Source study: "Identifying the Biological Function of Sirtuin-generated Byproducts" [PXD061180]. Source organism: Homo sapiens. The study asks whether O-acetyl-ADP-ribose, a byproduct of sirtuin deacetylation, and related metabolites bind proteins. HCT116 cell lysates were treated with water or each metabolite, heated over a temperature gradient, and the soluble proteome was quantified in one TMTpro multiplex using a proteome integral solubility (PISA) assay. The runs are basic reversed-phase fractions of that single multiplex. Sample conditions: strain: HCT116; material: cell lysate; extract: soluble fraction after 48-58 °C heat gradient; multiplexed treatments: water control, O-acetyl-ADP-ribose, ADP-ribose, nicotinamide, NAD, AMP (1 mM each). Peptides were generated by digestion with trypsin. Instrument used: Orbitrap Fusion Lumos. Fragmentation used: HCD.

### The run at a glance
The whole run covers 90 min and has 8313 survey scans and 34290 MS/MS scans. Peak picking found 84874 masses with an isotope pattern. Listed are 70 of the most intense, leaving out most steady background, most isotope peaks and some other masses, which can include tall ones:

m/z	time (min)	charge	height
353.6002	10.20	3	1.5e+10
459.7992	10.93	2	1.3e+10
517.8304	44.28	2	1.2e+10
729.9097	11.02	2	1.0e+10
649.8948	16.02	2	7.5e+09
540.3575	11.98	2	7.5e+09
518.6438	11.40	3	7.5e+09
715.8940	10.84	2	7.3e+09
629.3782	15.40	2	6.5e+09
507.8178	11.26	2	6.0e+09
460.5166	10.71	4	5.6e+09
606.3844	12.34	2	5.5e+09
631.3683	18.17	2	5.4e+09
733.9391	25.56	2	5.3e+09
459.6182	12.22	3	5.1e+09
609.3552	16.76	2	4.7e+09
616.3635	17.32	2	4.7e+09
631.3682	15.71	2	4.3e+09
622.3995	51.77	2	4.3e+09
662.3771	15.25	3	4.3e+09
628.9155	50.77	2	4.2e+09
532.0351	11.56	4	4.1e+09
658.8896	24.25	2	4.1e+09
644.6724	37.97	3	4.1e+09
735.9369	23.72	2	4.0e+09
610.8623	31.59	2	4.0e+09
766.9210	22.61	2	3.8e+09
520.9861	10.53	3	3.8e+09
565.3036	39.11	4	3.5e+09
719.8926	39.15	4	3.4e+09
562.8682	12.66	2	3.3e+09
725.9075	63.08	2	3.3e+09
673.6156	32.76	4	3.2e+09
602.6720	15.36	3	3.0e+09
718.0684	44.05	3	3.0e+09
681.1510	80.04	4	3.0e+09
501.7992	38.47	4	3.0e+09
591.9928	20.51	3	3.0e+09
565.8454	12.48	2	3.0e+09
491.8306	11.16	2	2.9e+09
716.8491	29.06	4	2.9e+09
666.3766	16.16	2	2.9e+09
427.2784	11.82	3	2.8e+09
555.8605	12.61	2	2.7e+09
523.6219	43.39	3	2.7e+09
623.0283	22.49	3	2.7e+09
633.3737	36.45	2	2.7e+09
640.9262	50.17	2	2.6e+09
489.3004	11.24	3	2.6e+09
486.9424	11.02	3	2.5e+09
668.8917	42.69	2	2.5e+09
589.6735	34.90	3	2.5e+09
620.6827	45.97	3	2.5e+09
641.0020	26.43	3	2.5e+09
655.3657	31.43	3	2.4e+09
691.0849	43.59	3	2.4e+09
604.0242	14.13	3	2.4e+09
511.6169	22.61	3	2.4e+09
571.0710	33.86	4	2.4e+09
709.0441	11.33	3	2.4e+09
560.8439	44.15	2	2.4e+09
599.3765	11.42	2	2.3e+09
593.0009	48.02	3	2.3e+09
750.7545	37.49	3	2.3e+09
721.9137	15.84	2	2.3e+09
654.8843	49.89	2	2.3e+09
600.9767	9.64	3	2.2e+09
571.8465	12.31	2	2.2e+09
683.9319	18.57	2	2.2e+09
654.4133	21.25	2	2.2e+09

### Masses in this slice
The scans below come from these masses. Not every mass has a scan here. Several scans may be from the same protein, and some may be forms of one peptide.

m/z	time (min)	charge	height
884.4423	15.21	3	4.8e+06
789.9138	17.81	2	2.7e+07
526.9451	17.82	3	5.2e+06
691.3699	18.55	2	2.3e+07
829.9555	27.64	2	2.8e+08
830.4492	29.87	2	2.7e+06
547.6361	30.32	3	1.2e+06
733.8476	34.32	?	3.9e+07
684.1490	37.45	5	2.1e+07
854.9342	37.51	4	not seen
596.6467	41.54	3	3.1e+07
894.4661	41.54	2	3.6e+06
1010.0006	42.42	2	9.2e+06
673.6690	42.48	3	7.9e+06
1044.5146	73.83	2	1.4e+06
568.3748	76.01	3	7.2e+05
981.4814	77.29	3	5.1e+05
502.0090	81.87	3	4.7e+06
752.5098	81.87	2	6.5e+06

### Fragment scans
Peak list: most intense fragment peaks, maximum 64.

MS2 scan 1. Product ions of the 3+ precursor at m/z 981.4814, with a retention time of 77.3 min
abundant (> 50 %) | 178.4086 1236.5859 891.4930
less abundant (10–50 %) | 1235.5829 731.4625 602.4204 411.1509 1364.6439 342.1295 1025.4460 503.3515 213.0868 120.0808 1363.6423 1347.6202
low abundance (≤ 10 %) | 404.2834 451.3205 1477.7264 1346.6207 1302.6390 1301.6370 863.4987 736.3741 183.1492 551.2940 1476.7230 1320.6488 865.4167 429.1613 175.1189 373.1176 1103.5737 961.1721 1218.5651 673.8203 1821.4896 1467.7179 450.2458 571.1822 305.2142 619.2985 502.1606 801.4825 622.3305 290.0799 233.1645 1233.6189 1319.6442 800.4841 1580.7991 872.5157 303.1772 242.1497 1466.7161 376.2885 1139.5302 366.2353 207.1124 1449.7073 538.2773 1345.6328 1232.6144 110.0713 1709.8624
Top candidate: (+304.21)-VVVEC(+57.02)PDESFIQPIC(+57.02)ENATFQR
Certainty: 99%
Peak labels:
| m/z | ion |
|---|---|
| 175.1189 | y1 +R |
| 303.1772 | y2 +Q |
| 450.2458 | y3 +F |
| 551.2940 | y4 +T |
| 622.3305 | y5 +A |
| 736.3741 | y6 +N |
| 865.4167 | y7 +E |
| 1025.4460 | y8 +C(+57.02) |
| 1235.5829 | y10 +PI |
| 1363.6423 | y11 +Q |
| 1476.7230 | y12 +I |
| 404.2834 | b1 +(+304.21)-V |
| 503.3515 | b2 +V |
| 602.4204 | b3 +V |
| 731.4625 | b4 +E |
| 891.4930 | b5 +C(+57.02) |
| 1103.5737 | b7 +PD |
| 1232.6144 | b8 +E |
| 1319.6442 | b9 +S |
| 1466.7161 | b10 +F |
| 1218.5651 | y10-NH3 |
| 1345.6328 | y11-H2O |
| 1346.6207 | y11-NH3 |
| 1301.6370 | b9-H2O |
| 376.2885 | a1 |
| 863.4987 | a5 |
| 213.0868 | PD internal |
| 242.1497 | IQ internal |
| 290.0799 | EC(+57.02) internal |
| 342.1295 | PDE internal |
| 373.1176 | C(+57.02)PD internal |
| 429.1613 | PDES internal |
| 502.1606 | EC(+57.02)PD internal |
| 120.0808 | Imm-F |
| 305.2142 | tag ion |
| 1233.6189 | b8 isotope |
| 1236.5859 | y10 isotope |
| 1302.6390 | b9-H2O isotope |
| 1320.6488 | b9 isotope |
| 1347.6202 | y11-NH3 isotope |
| 1364.6439 | y11 isotope |
| 1467.7179 | b10 isotope |

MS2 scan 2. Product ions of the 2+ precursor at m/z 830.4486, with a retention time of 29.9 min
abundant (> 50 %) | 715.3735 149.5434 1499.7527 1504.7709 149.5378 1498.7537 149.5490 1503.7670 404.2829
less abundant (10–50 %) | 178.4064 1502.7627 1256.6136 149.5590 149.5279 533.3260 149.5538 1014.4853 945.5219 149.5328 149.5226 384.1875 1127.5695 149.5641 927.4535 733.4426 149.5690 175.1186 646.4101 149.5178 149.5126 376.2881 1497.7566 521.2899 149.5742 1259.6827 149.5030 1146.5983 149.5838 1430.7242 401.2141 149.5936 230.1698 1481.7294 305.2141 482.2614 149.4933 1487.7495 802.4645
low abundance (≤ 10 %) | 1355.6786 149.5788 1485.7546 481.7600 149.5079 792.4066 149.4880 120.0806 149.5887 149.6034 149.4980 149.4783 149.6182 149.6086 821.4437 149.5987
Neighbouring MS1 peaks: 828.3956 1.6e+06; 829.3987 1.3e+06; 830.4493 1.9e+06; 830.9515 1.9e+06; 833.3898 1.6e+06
Top candidate: (+304.21)-VQ(+0.98)ISPDSGGLPER
Certainty: 99%
Peak labels:
| m/z | ion |
|---|---|
| 175.1186 | y1 +R |
| 401.2141 | y3 +PE |
| 715.3735 | y7 |
| 927.4535 | y9 +PD |
| 1014.4853 | y10 +S |
| 1127.5695 | y11 +I |
| 1256.6136 | y12 +Q(+0.98) |
| 404.2829 | b1 +(+304.21)-V |
| 533.3260 | b2 +Q(+0.98) |
| 646.4101 | b3 +I |
| 733.4426 | b4 +S |
| 945.5219 | b6 +PD |
| 1146.5983 | b9 +SGG |
| 1259.6827 | b10 +L |
| 384.1875 | y3-NH3 |
| 376.2881 | a1 |
| 821.4437 | prec-H2O++ |
| 305.2141 | tag ion |

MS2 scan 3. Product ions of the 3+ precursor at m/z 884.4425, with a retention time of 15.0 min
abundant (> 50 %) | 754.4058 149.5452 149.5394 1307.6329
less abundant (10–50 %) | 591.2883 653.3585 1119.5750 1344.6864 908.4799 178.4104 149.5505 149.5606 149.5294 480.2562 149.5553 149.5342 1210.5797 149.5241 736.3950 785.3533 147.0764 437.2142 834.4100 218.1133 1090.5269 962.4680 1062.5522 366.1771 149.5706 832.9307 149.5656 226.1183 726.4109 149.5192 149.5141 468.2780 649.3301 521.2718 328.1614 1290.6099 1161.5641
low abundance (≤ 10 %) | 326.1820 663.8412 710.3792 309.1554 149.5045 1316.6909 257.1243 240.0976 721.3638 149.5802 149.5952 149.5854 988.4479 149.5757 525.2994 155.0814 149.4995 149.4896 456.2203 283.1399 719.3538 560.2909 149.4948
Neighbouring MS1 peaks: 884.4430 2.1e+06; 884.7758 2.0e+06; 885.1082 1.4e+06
Top candidate: (+304.21)-YGQTPGPGGPQPPPTQQGQQQAQ
Certainty: 99%
Peak labels:
| m/z | ion |
|---|---|
| 147.0764 | y1 +Q |
| 218.1133 | y2 +A |
| 1210.5797 | y11 |
| 1307.6329 | y12 +P |
| 468.2780 | b1 +(+304.21)-Y |
| 525.2994 | b2 +G |
| 653.3585 | b3 +Q |
| 754.4058 | b4 +T |
| 908.4799 | b6 +PG |
| 1062.5522 | b8 +PG |
| 1119.5750 | b9 +G |
| 1344.6864 | b11 +PQ |
| 328.1614 | y3-H2O |
| 456.2203 | y4-H2O |
| 1290.6099 | y12-NH3 |
| 736.3950 | b4-H2O |
| 726.4109 | a4 |
| 1316.6909 | a11 |
| 283.1399 | GPQ internal |
| 309.1554 | PGPG internal |
| 366.1771 | PGPGG internal |
| 437.2142 | PGGPQ internal |
| 521.2718 | PPPTQ internal |
| 649.3301 | PPPTQQ internal |

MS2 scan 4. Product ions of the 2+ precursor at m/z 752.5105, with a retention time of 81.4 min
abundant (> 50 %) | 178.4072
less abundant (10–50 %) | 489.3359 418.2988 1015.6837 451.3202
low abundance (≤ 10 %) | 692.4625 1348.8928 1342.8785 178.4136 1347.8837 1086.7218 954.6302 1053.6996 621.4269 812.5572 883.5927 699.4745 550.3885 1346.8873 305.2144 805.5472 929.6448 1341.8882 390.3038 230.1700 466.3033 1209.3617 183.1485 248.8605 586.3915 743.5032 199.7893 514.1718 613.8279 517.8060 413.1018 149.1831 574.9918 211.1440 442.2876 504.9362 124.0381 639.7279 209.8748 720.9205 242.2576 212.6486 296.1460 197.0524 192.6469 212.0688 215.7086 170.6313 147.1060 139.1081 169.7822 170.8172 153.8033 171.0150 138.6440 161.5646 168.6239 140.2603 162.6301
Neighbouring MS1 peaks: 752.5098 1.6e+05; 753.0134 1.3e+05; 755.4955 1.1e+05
Top candidate: (+304.21)-IAPIIAAVK(+304.21)
Certainty: 99%
Peak labels:
| m/z | ion |
|---|---|
| 451.3202 | y1 +K(+304.21) |
| 550.3885 | y2 +V |
| 621.4269 | y3 +A |
| 692.4625 | y4 +A |
| 805.5472 | y5 +I |
| 1015.6837 | y7 +PI |
| 1086.7218 | y8 +A |
| 418.2988 | b1 +(+304.21)-I |
| 489.3359 | b2 +A |
| 586.3915 | b3 +P |
| 699.4745 | b4 +I |
| 812.5572 | b5 +I |
| 883.5927 | b6 +A |
| 954.6302 | b7 +A |
| 1053.6996 | b8 +V |
| 390.3038 | a1 |
| 743.5032 | prec-H2O++ |
| 466.3033 | PIIAA internal |
| 305.2144 | tag ion |

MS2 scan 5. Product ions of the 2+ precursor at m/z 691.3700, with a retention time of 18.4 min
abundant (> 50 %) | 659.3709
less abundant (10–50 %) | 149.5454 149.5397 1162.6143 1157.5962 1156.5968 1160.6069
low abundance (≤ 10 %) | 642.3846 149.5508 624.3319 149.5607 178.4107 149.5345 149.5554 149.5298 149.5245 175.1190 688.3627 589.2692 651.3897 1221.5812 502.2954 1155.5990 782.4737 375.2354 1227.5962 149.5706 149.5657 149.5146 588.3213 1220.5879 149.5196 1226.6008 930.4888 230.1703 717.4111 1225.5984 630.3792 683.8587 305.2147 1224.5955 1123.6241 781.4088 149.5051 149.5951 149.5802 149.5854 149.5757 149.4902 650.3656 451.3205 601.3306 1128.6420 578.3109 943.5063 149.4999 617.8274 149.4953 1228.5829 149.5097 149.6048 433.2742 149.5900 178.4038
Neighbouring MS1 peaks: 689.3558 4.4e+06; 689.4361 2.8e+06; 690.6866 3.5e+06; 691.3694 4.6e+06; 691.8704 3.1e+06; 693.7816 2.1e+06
Top candidate: (+304.21)-M(+15.99)LESPESLR
Certainty: 80%
Peak labels:
| m/z | ion |
|---|---|
| 175.1190 | y1 +R |
| 375.2354 | y3 +SL |
| 601.3306 | y5 +PE |
| 688.3627 | y6 +S |
| 930.4888 | y8 +LE |
| 781.4088 | b4 |
| 630.3792 | b3-CH4SO |
| 717.4111 | b4-CH4SO |
| 943.5063 | b6-CH4SO |
| 659.3709 | prec-CH4SO++ |
| 305.2147 | tag ion |

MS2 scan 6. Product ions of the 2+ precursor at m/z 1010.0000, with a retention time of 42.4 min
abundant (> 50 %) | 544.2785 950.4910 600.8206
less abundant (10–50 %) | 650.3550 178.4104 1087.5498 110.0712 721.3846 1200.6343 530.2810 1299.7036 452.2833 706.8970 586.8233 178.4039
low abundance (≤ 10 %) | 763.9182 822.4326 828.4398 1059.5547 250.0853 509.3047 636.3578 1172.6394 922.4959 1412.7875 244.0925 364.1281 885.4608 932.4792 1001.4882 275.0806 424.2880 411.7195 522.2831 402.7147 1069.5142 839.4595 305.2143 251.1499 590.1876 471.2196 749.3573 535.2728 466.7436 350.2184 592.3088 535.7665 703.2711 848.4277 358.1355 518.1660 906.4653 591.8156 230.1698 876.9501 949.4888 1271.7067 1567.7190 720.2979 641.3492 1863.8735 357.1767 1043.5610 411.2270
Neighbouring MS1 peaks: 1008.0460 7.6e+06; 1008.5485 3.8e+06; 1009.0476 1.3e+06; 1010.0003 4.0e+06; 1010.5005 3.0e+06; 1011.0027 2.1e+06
Top candidate: (+304.21)-FGPDTQHLVLNENC(+57.02)A
Certainty: 99%
Peak labels:
| m/z | ion |
|---|---|
| 250.0853 | y2 +C(+57.02)A |
| 364.1281 | y3 +N |
| 720.2979 | y6 +LNE |
| 1069.5142 | y9 +HLV |
| 1567.7190 | y14 |
| 452.2833 | b1 +(+304.21)-F |
| 509.3047 | b2 +G |
| 721.3846 | b4 +PD |
| 822.4326 | b5 +T |
| 950.4910 | b6 +Q |
| 1087.5498 | b7 +H |
| 544.2785 | b7++ |
| 1200.6343 | b8 +L |
| 600.8206 | b8++ |
| 1299.7036 | b9 +V |
| 650.3550 | b9++ |
| 1412.7875 | b10 +L |
| 706.8970 | b10++ |
| 763.9182 | b11++ +N |
| 828.4398 | b12++ +E |
| 885.4608 | b13++ +N |
| 590.1876 | y5-NH3 |
| 703.2711 | y6-NH3 |
| 932.4792 | b6-H2O |
| 535.2728 | b7-H2O++ |
| 535.7665 | b7-NH3++ |
| 591.8156 | b8-H2O++ |
| 592.3088 | b8-NH3++ |
| 641.3492 | b9-H2O++ |
| 876.9501 | b13-NH3++ |
| 424.2880 | a1 |
| 922.4959 | a6 |
| 1059.5547 | a7 |
| 1172.6394 | a8 |
| 1271.7067 | a9 |
| 1001.4882 | prec-NH3++ |
| 244.0925 | NE internal |
| 251.1499 | HL internal |
| 275.0806 | NC(+57.02) internal |
| 350.2184 | HLV internal |
| 357.1767 | LNE internal |
| 358.1355 | NEN internal |
| 471.2196 | LNEN internal |
| 518.1660 | NENC(+57.02) internal |
| 110.0712 | Imm-H |
| 305.2143 | tag ion |

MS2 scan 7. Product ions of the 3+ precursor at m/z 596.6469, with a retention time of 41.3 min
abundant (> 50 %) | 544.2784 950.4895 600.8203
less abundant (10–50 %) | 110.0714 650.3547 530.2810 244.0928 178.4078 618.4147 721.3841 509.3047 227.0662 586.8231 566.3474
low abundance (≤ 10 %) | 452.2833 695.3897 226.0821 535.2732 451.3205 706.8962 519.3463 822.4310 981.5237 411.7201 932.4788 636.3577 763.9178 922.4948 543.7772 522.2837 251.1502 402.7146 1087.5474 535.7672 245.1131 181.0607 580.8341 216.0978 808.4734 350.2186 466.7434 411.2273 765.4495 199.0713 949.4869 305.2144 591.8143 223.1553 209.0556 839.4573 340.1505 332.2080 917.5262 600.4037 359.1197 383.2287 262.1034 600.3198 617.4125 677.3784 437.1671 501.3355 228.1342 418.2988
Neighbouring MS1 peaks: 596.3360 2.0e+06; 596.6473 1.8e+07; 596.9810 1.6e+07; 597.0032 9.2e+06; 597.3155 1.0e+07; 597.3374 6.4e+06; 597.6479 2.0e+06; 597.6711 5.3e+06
Against scan 6, the neutral mass is about 231.07 Da lighter. The peaks in common include scan 6's b5, b6, b7, b7++, b8++, b9++, b10++ and b11++.
Top candidate: (+304.21)-FGPDTQHLVLNEN
Certainty: 99%
Peak labels:
| m/z | ion |
|---|---|
| 262.1034 | y2 +EN |
| 452.2833 | b1 +(+304.21)-F |
| 509.3047 | b2 +G |
| 721.3841 | b4 +PD |
| 822.4310 | b5 +T |
| 950.4895 | b6 +Q |
| 1087.5474 | b7 +H |
| 544.2784 | b7++ |
| 600.8203 | b8++ +L |
| 650.3547 | b9++ +V |
| 706.8962 | b10++ +L |
| 763.9178 | b11++ +N |
| 244.0928 | y2-H2O |
| 359.1197 | y3-NH3 |
| 932.4788 | b6-H2O |
| 535.2732 | b7-H2O++ |
| 535.7672 | b7-NH3++ |
| 591.8143 | b8-H2O++ |
| 922.4948 | a6 |
| 223.1553 | HL-CO internal |
| 228.1342 | LN internal |
| 251.1502 | HL internal |
| 350.2186 | HLV internal |
| 110.0714 | Imm-H |
| 305.2144 | tag ion |

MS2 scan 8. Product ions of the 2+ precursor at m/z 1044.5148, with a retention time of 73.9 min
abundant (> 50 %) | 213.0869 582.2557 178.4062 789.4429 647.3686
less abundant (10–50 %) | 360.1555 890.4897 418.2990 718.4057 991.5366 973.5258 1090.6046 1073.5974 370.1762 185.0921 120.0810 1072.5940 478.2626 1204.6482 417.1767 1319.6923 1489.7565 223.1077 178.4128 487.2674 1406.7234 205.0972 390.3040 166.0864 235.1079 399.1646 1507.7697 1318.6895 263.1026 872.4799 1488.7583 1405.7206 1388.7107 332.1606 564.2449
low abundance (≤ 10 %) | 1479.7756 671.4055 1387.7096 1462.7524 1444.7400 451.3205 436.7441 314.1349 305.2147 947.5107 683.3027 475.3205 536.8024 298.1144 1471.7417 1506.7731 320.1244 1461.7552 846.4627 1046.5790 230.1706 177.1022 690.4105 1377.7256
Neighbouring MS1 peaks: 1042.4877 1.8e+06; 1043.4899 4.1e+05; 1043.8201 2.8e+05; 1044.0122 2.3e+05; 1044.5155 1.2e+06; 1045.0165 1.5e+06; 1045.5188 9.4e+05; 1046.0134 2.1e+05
Top candidate: (+304.21)-IGGDAATTVNNSTPDFGF
Certainty: 99%
Peak labels:
| m/z | ion |
|---|---|
| 166.0864 | y1 +F |
| 223.1077 | y2 +G |
| 370.1762 | y3 +F |
| 582.2557 | y5 +PD |
| 683.3027 | y6 +T |
| 418.2990 | b1 +(+304.21)-I |
| 475.3205 | b2 +G |
| 647.3686 | b4 +GD |
| 718.4057 | b5 +A |
| 789.4429 | b6 +A |
| 890.4897 | b7 +T |
| 991.5366 | b8 +T |
| 1090.6046 | b9 +V |
| 1204.6482 | b10 +N |
| 1318.6895 | b11 +N |
| 1405.7206 | b12 +S |
| 1506.7731 | b13 +T |
| 205.0972 | y2-H2O |
| 564.2449 | y5-H2O |
| 872.4799 | b7-H2O |
| 973.5258 | b8-H2O |
| 1072.5940 | b9-H2O |
| 1387.7096 | b12-H2O |
| 1488.7583 | b13-H2O |
| 1489.7565 | b13-NH3 |
| 390.3040 | a1 |
| 690.4105 | a5 |
| 1377.7256 | a12 |
| 185.0921 | PD-CO internal |
| 213.0869 | PD internal |
| 235.1079 | DF-CO internal |
| 263.1026 | DF internal |
| 314.1349 | TPD internal |
| 320.1244 | DFG internal |
| 360.1555 | PDF internal |
| 417.1767 | PDFG internal |
| 120.0810 | Imm-F |
| 305.2147 | tag ion |
| 1073.5974 | b9-H2O isotope |
| 1319.6923 | b11 isotope |
| 1388.7107 | b12-H2O isotope |
| 1406.7234 | b12 isotope |

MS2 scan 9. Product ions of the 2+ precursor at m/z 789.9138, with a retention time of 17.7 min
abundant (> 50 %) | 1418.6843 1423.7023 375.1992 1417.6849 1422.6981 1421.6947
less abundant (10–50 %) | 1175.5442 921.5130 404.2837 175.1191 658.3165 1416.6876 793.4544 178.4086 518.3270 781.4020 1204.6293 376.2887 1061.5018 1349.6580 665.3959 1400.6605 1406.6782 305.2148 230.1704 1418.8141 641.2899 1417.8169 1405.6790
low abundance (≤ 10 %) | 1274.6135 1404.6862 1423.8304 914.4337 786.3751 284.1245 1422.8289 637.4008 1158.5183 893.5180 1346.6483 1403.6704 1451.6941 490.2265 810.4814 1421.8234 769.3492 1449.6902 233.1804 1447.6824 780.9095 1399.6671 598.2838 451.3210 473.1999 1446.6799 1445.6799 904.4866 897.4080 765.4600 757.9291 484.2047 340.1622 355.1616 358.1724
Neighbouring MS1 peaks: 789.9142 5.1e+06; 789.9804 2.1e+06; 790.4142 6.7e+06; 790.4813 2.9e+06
Top candidate: (+304.21)-VNFQQPADAER
Certainty: 99%
Peak labels:
| m/z | ion |
|---|---|
| 175.1191 | y1 +R |
| 375.1992 | y3 +AE |
| 490.2265 | y4 +D |
| 658.3165 | y6 +PA |
| 786.3751 | y7 +Q |
| 914.4337 | y8 +Q |
| 1061.5018 | y9 +F |
| 1175.5442 | y10 +N |
| 404.2837 | b1 +(+304.21)-V |
| 518.3270 | b2 +N |
| 665.3959 | b3 +F |
| 793.4544 | b4 +Q |
| 921.5130 | b5 +Q |
| 1204.6293 | b8 +PAD |
| 358.1724 | y3-NH3 |
| 473.1999 | y4-NH3 |
| 641.2899 | y6-NH3 |
| 769.3492 | y7-NH3 |
| 897.4080 | y8-NH3 |
| 1158.5183 | y10-NH3 |
| 904.4866 | b5-NH3 |
| 376.2887 | a1 |
| 637.4008 | a3 |
| 765.4600 | a4 |
| 893.5180 | a5 |
| 780.9095 | prec-H2O++ |
| 781.4020 | prec-NH3++ |
| 284.1245 | PAD internal |
| 355.1616 | PADA internal |
| 484.2047 | PADAE internal |
| 305.2148 | tag ion |

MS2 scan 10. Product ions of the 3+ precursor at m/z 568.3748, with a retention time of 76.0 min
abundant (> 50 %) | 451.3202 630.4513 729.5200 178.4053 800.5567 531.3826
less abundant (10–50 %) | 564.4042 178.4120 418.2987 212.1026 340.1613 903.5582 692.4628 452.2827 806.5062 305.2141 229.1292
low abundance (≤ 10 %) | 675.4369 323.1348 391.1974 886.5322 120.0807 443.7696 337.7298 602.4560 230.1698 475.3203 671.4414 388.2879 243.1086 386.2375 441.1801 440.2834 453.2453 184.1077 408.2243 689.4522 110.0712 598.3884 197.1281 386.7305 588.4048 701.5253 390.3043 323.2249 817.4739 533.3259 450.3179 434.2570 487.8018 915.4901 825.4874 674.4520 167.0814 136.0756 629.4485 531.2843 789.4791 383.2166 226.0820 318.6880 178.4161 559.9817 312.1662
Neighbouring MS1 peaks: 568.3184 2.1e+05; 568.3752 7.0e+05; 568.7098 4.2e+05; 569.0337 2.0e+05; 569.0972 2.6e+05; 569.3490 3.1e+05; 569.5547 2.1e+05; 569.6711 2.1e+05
Top candidate: (+304.21)-LLVVAPNQLK(+304.21)
Certainty: 99%
Peak labels:
| m/z | ion |
|---|---|
| 451.3202 | y1 +K(+304.21) |
| 564.4042 | y2 +L |
| 692.4628 | y3 +Q |
| 806.5062 | y4 +N |
| 903.5582 | y5 +P |
| 452.2827 | y5++ |
| 487.8018 | y6++ +A |
| 418.2987 | b1 +(+304.21)-L |
| 531.3826 | b2 +L |
| 630.4513 | b3 +V |
| 729.5200 | b4 +V |
| 800.5567 | b5 +A |
| 674.4520 | y3-H2O |
| 675.4369 | y3-NH3 |
| 789.4791 | y4-NH3 |
| 886.5322 | y5-NH3 |
| 443.7696 | y5-NH3++ |
| 390.3043 | a1 |
| 602.4560 | a3 |
| 701.5253 | a4 |
| 184.1077 | PN-CO internal |
| 212.1026 | PN internal |
| 243.1086 | NQ internal |
| 340.1613 | PNQ internal |
| 453.2453 | PNQL internal |
| 305.2141 | tag ion |

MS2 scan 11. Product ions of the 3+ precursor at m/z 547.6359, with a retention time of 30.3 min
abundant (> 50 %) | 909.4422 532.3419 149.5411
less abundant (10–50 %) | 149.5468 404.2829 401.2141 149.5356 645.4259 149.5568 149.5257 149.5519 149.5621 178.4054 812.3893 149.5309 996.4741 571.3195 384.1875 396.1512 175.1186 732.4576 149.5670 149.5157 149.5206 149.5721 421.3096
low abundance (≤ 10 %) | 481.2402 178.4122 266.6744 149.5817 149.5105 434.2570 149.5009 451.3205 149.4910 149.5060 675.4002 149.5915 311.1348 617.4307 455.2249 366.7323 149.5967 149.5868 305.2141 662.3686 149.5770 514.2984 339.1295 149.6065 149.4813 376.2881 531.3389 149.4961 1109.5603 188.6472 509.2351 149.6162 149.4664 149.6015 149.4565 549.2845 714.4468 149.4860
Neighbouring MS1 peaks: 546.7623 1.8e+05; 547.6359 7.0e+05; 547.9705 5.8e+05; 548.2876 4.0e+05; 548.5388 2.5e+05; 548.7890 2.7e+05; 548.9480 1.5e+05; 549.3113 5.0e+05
Top candidate: (+304.21)-VQISPD(-18.01)SGGLPER
Certainty: 50%
Also possible: (+304.21)-VQISPDS(-18.01)GGLPER, probability 40%
Positional isomers that this scan does not fully resolve.
Peak labels (top candidate):
| m/z | ion |
|---|---|
| 175.1186 | y1 +R |
| 401.2141 | y3 +PE |
| 514.2984 | y4 +L |
| 571.3195 | y5 +G |
| 812.3893 | y8 +D(-18.01)SG |
| 909.4422 | y9 +P |
| 455.2249 | y9++ |
| 996.4741 | y10 +S |
| 1109.5603 | y11 +I |
| 404.2829 | b1 +(+304.21)-V |
| 532.3419 | b2 +Q |
| 645.4259 | b3 +I |
| 732.4576 | b4 +S |
| 384.1875 | y3-NH3 |
| 714.4468 | b4-H2O |
| 376.2881 | a1 |
| 617.4307 | a3 |
| 339.1295 | PD(-18.01)SG internal |
| 396.1512 | PD(-18.01)SGG internal |
| 509.2351 | PD(-18.01)SGGL internal |
| 305.2141 | tag ion |

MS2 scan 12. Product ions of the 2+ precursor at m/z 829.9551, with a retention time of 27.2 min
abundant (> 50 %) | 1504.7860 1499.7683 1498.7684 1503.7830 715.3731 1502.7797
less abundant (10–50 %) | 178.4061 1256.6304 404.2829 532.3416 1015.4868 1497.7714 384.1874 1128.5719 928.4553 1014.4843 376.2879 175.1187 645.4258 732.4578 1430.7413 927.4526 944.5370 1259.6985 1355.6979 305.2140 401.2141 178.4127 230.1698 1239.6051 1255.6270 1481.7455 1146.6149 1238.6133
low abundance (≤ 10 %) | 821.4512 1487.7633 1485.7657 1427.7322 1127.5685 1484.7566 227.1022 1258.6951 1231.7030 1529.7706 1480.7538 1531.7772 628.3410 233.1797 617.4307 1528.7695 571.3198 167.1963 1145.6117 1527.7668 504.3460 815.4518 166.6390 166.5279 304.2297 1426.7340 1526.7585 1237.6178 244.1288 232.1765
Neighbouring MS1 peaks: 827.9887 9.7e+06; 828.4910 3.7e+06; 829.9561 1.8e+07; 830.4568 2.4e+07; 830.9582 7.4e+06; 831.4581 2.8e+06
Against scan 2, the neutral mass is about 0.99 Da lighter. The peaks in common include scan 2's b1, y1, y3, y7, y9, y10 and y11. Shifted by that mass: that scan's b2 to 532.3416, b3 to 645.4258, b4 to 732.4578, b6 to 944.5370, b9 to 1145.6117.
Top candidate: (+304.21)-VQISPDSGGLPER
Certainty: 99%
Peak labels:
| m/z | ion |
|---|---|
| 175.1187 | y1 +R |
| 401.2141 | y3 +PE |
| 571.3198 | y5 +GL |
| 628.3410 | y6 +G |
| 715.3731 | y7 +S |
| 927.4526 | y9 +PD |
| 1014.4843 | y10 +S |
| 1127.5685 | y11 +I |
| 1255.6270 | y12 +Q |
| 404.2829 | b1 +(+304.21)-V |
| 532.3416 | b2 +Q |
| 645.4258 | b3 +I |
| 732.4578 | b4 +S |
| 944.5370 | b6 +PD |
| 1145.6117 | b9 +SGG |
| 1258.6951 | b10 +L |
| 384.1874 | y3-NH3 |
| 1237.6178 | y12-H2O |
| 376.2879 | a1 |
| 504.3460 | a2 |
| 617.4307 | a3 |
| 305.2140 | tag ion |

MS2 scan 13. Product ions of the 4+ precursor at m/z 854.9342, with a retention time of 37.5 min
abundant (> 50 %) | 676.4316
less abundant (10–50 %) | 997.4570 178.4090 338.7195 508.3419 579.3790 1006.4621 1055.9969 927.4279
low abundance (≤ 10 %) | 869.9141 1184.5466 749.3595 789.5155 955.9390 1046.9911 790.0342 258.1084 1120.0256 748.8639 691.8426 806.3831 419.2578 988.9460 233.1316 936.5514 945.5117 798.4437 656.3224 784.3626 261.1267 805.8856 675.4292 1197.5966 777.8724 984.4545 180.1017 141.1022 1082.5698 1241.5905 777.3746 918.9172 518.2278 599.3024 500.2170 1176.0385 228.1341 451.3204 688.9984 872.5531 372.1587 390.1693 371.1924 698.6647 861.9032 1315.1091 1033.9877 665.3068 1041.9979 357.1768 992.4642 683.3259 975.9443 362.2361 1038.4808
Top candidate: (+304.21)-GGPPGQFHDNANGGQN(+0.98)GTVQEIM(+15.99)IPAGK(+304.21)
Certainty: 95%
Peak labels:
| m/z | ion |
|---|---|
| 451.3204 | y1 +K(+304.21) |
| 508.3419 | y2 +G |
| 579.3790 | y3 +A |
| 676.4316 | y4 +P |
| 338.7195 | y4++ |
| 789.5155 | y5 +I |
| 936.5514 | y6 +M(+15.99) |
| 362.2361 | b1 +(+304.21)-G |
| 419.2578 | b2 +G |
| 798.4437 | b6 |
| 945.5117 | b7 +F |
| 1082.5698 | b8 +H |
| 1197.5966 | b9 +D |
| 599.3024 | b9++ |
| 656.3224 | b10++ +N |
| 691.8426 | b11++ +A |
| 748.8639 | b12++ +N |
| 777.3746 | b13++ +G |
| 805.8856 | b14++ +G |
| 869.9141 | b15++ +Q |
| 927.4279 | b16++ +N(+0.98) |
| 955.9390 | b17++ +G |
| 1006.4621 | b18++ +T |
| 1055.9969 | b19++ +V |
| 1120.0256 | b20++ +Q |
| 1184.5466 | b21++ +E |
| 872.5531 | y6-CH4SO |
| 683.3259 | b11-NH3++ |
| 918.9172 | b16-NH3++ |
| 997.4570 | b18-H2O++ |
| 1046.9911 | b19-H2O++ |
| 1176.0385 | b21-NH3++ |
| 228.1341 | VQ internal |
| 233.1316 | IM(+15.99)-CO internal |
| 258.1084 | QE internal |
| 261.1267 | IM(+15.99) internal |
| 357.1768 | VQE internal |
| 371.1924 | QEI internal |
| 372.1587 | EIM(+15.99)-H2O internal |
| 390.1693 | EIM(+15.99) internal |
| 518.2278 | QEIM(+15.99) internal |
| 749.3595 | b12++ isotope |
| 777.8724 | b13++ isotope |
| 806.3831 | b14++ isotope |

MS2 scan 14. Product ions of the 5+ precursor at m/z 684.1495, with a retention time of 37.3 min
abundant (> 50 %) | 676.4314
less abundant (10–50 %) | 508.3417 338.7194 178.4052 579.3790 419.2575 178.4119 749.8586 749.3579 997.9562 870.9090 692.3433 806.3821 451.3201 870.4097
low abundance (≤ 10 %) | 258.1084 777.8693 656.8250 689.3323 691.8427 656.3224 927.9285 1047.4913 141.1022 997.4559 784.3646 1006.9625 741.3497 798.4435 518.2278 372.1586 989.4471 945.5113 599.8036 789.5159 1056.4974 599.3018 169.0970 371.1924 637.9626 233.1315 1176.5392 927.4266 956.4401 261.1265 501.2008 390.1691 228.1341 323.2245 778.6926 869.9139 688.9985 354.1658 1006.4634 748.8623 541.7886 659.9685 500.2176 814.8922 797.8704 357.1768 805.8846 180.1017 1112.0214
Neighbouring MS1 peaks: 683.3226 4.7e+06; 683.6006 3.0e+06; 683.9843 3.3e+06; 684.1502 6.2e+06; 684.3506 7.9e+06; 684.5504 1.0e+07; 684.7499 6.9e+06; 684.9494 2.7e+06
The same neutral mass as scan 13, in a different charge state and at about the same time. A modification may sit on another residue here, which would move the fragments between the two sites. Shared peaks include scan 13's b16++, b18++, y1, y2, y3, y4, y4++ and y5.
Top candidate: (+304.21)-GGPPGQFHDNAN(+0.98)GGQNGTVQEIM(+15.99)IPAGK(+304.21)
Certainty: 90%
Also possible: (+304.21)-GGPPGQFHDNANGGQN(+0.98)GTVQEIM(+15.99)IPAGK(+304.21), probability 5%
Positional isomers that this scan does not fully resolve.
Peak labels (top candidate):
| m/z | ion |
|---|---|
| 451.3201 | y1 +K(+304.21) |
| 508.3417 | y2 +G |
| 579.3790 | y3 +A |
| 676.4314 | y4 +P |
| 338.7194 | y4++ |
| 789.5159 | y5 +I |
| 419.2575 | b2 +(+304.21)-GG |
| 798.4435 | b6 |
| 945.5113 | b7 +F |
| 541.7886 | b8++ +H |
| 599.3018 | b9++ +D |
| 656.3224 | b10++ +N |
| 691.8427 | b11++ +A |
| 749.3579 | b12++ +N(+0.98) |
| 777.8693 | b13++ +G |
| 806.3821 | b14++ +G |
| 870.4097 | b15++ +Q |
| 927.4266 | b16++ +N |
| 1006.4634 | b18++ +GT |
| 797.8704 | b14-NH3++ |
| 997.4559 | b18-H2O++ |
| 997.9562 | b18-NH3++ |
| 1047.4913 | b19-NH3++ |
| 141.1022 | PA-CO internal |
| 169.0970 | PA internal |
| 228.1341 | VQ internal |
| 233.1315 | IM(+15.99)-CO internal |
| 258.1084 | QE internal |
| 261.1265 | IM(+15.99) internal |
| 357.1768 | VQE internal |
| 371.1924 | QEI internal |
| 372.1586 | EIM(+15.99)-H2O internal |
| 390.1691 | EIM(+15.99) internal |
| 518.2278 | QEIM(+15.99) internal |
| 599.8036 | b9++ isotope |
| 656.8250 | b10++ isotope |
| 692.3433 | b11++ isotope |
| 749.8586 | b12++ isotope |
| 870.9090 | b15++ isotope |
| 927.9285 | b16++ isotope |
| 1006.9625 | b18++ isotope |

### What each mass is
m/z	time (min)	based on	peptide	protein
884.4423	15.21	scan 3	(+304.21)-YGQTPGPGGPQPPPTQQGQQQAQ	KHSRP
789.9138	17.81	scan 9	(+304.21)-VNFQQPADAER	PABPC1 (or a close relative)
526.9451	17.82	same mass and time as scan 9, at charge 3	(+304.21)-VNFQQPADAER	PABPC1 (or a close relative)
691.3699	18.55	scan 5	(+304.21)-M(+15.99)LESPESLR (uncertain)	PABPC1 (or a close relative), if the peptide is right
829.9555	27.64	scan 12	(+304.21)-VQISPDSGGLPER	KHSRP
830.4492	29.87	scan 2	(+304.21)-VQ(+0.98)ISPDSGGLPER	KHSRP
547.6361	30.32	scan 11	(+304.21)-VQISPD(-18.01)SGGLPER (site uncertain)	KHSRP
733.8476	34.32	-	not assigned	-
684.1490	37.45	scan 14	(+304.21)-GGPPGQFHDNAN(+0.98)GGQNGTVQEIM(+15.99)IPAGK(+304.21) (site uncertain)	KHSRP
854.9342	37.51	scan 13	(+304.21)-GGPPGQFHDNANGGQN(+0.98)GTVQEIM(+15.99)IPAGK(+304.21)	KHSRP
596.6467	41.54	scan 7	(+304.21)-FGPDTQHLVLNEN	ELAC2
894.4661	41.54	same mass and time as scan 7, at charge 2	(+304.21)-FGPDTQHLVLNEN	ELAC2
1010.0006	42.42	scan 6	(+304.21)-FGPDTQHLVLNENC(+57.02)A	ELAC2
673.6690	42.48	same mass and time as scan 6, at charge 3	(+304.21)-FGPDTQHLVLNENC(+57.02)A	ELAC2
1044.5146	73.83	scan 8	(+304.21)-IGGDAATTVNNSTPDFGF	KHSRP
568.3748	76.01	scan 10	(+304.21)-LLVVAPNQLK(+304.21)	ELAC2
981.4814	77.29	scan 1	(+304.21)-VVVEC(+57.02)PDESFIQPIC(+57.02)ENATFQR	ELAC2
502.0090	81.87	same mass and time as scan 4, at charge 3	(+304.21)-IAPIIAAVK(+304.21)	ELAC2
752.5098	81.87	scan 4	(+304.21)-IAPIIAAVK(+304.21)	ELAC2

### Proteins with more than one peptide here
- Scans 1, 4, 6, 7 and 10: 5 peptides of Zinc phosphodiesterase ELAC protein 2 (ELAC2, Q9BQ52). These scans cover residues 271-279, 307-328, 361-375 and 576-585 of its 826 residues.
- Scans 2, 3, 8, 11, 12, 13 and 14: 4 peptides of Far upstream element-binding protein 2 (KHSRP, Q92945). These scans cover residues 88-105, 178-190, 217-244 and 689-711 of its 711 residues.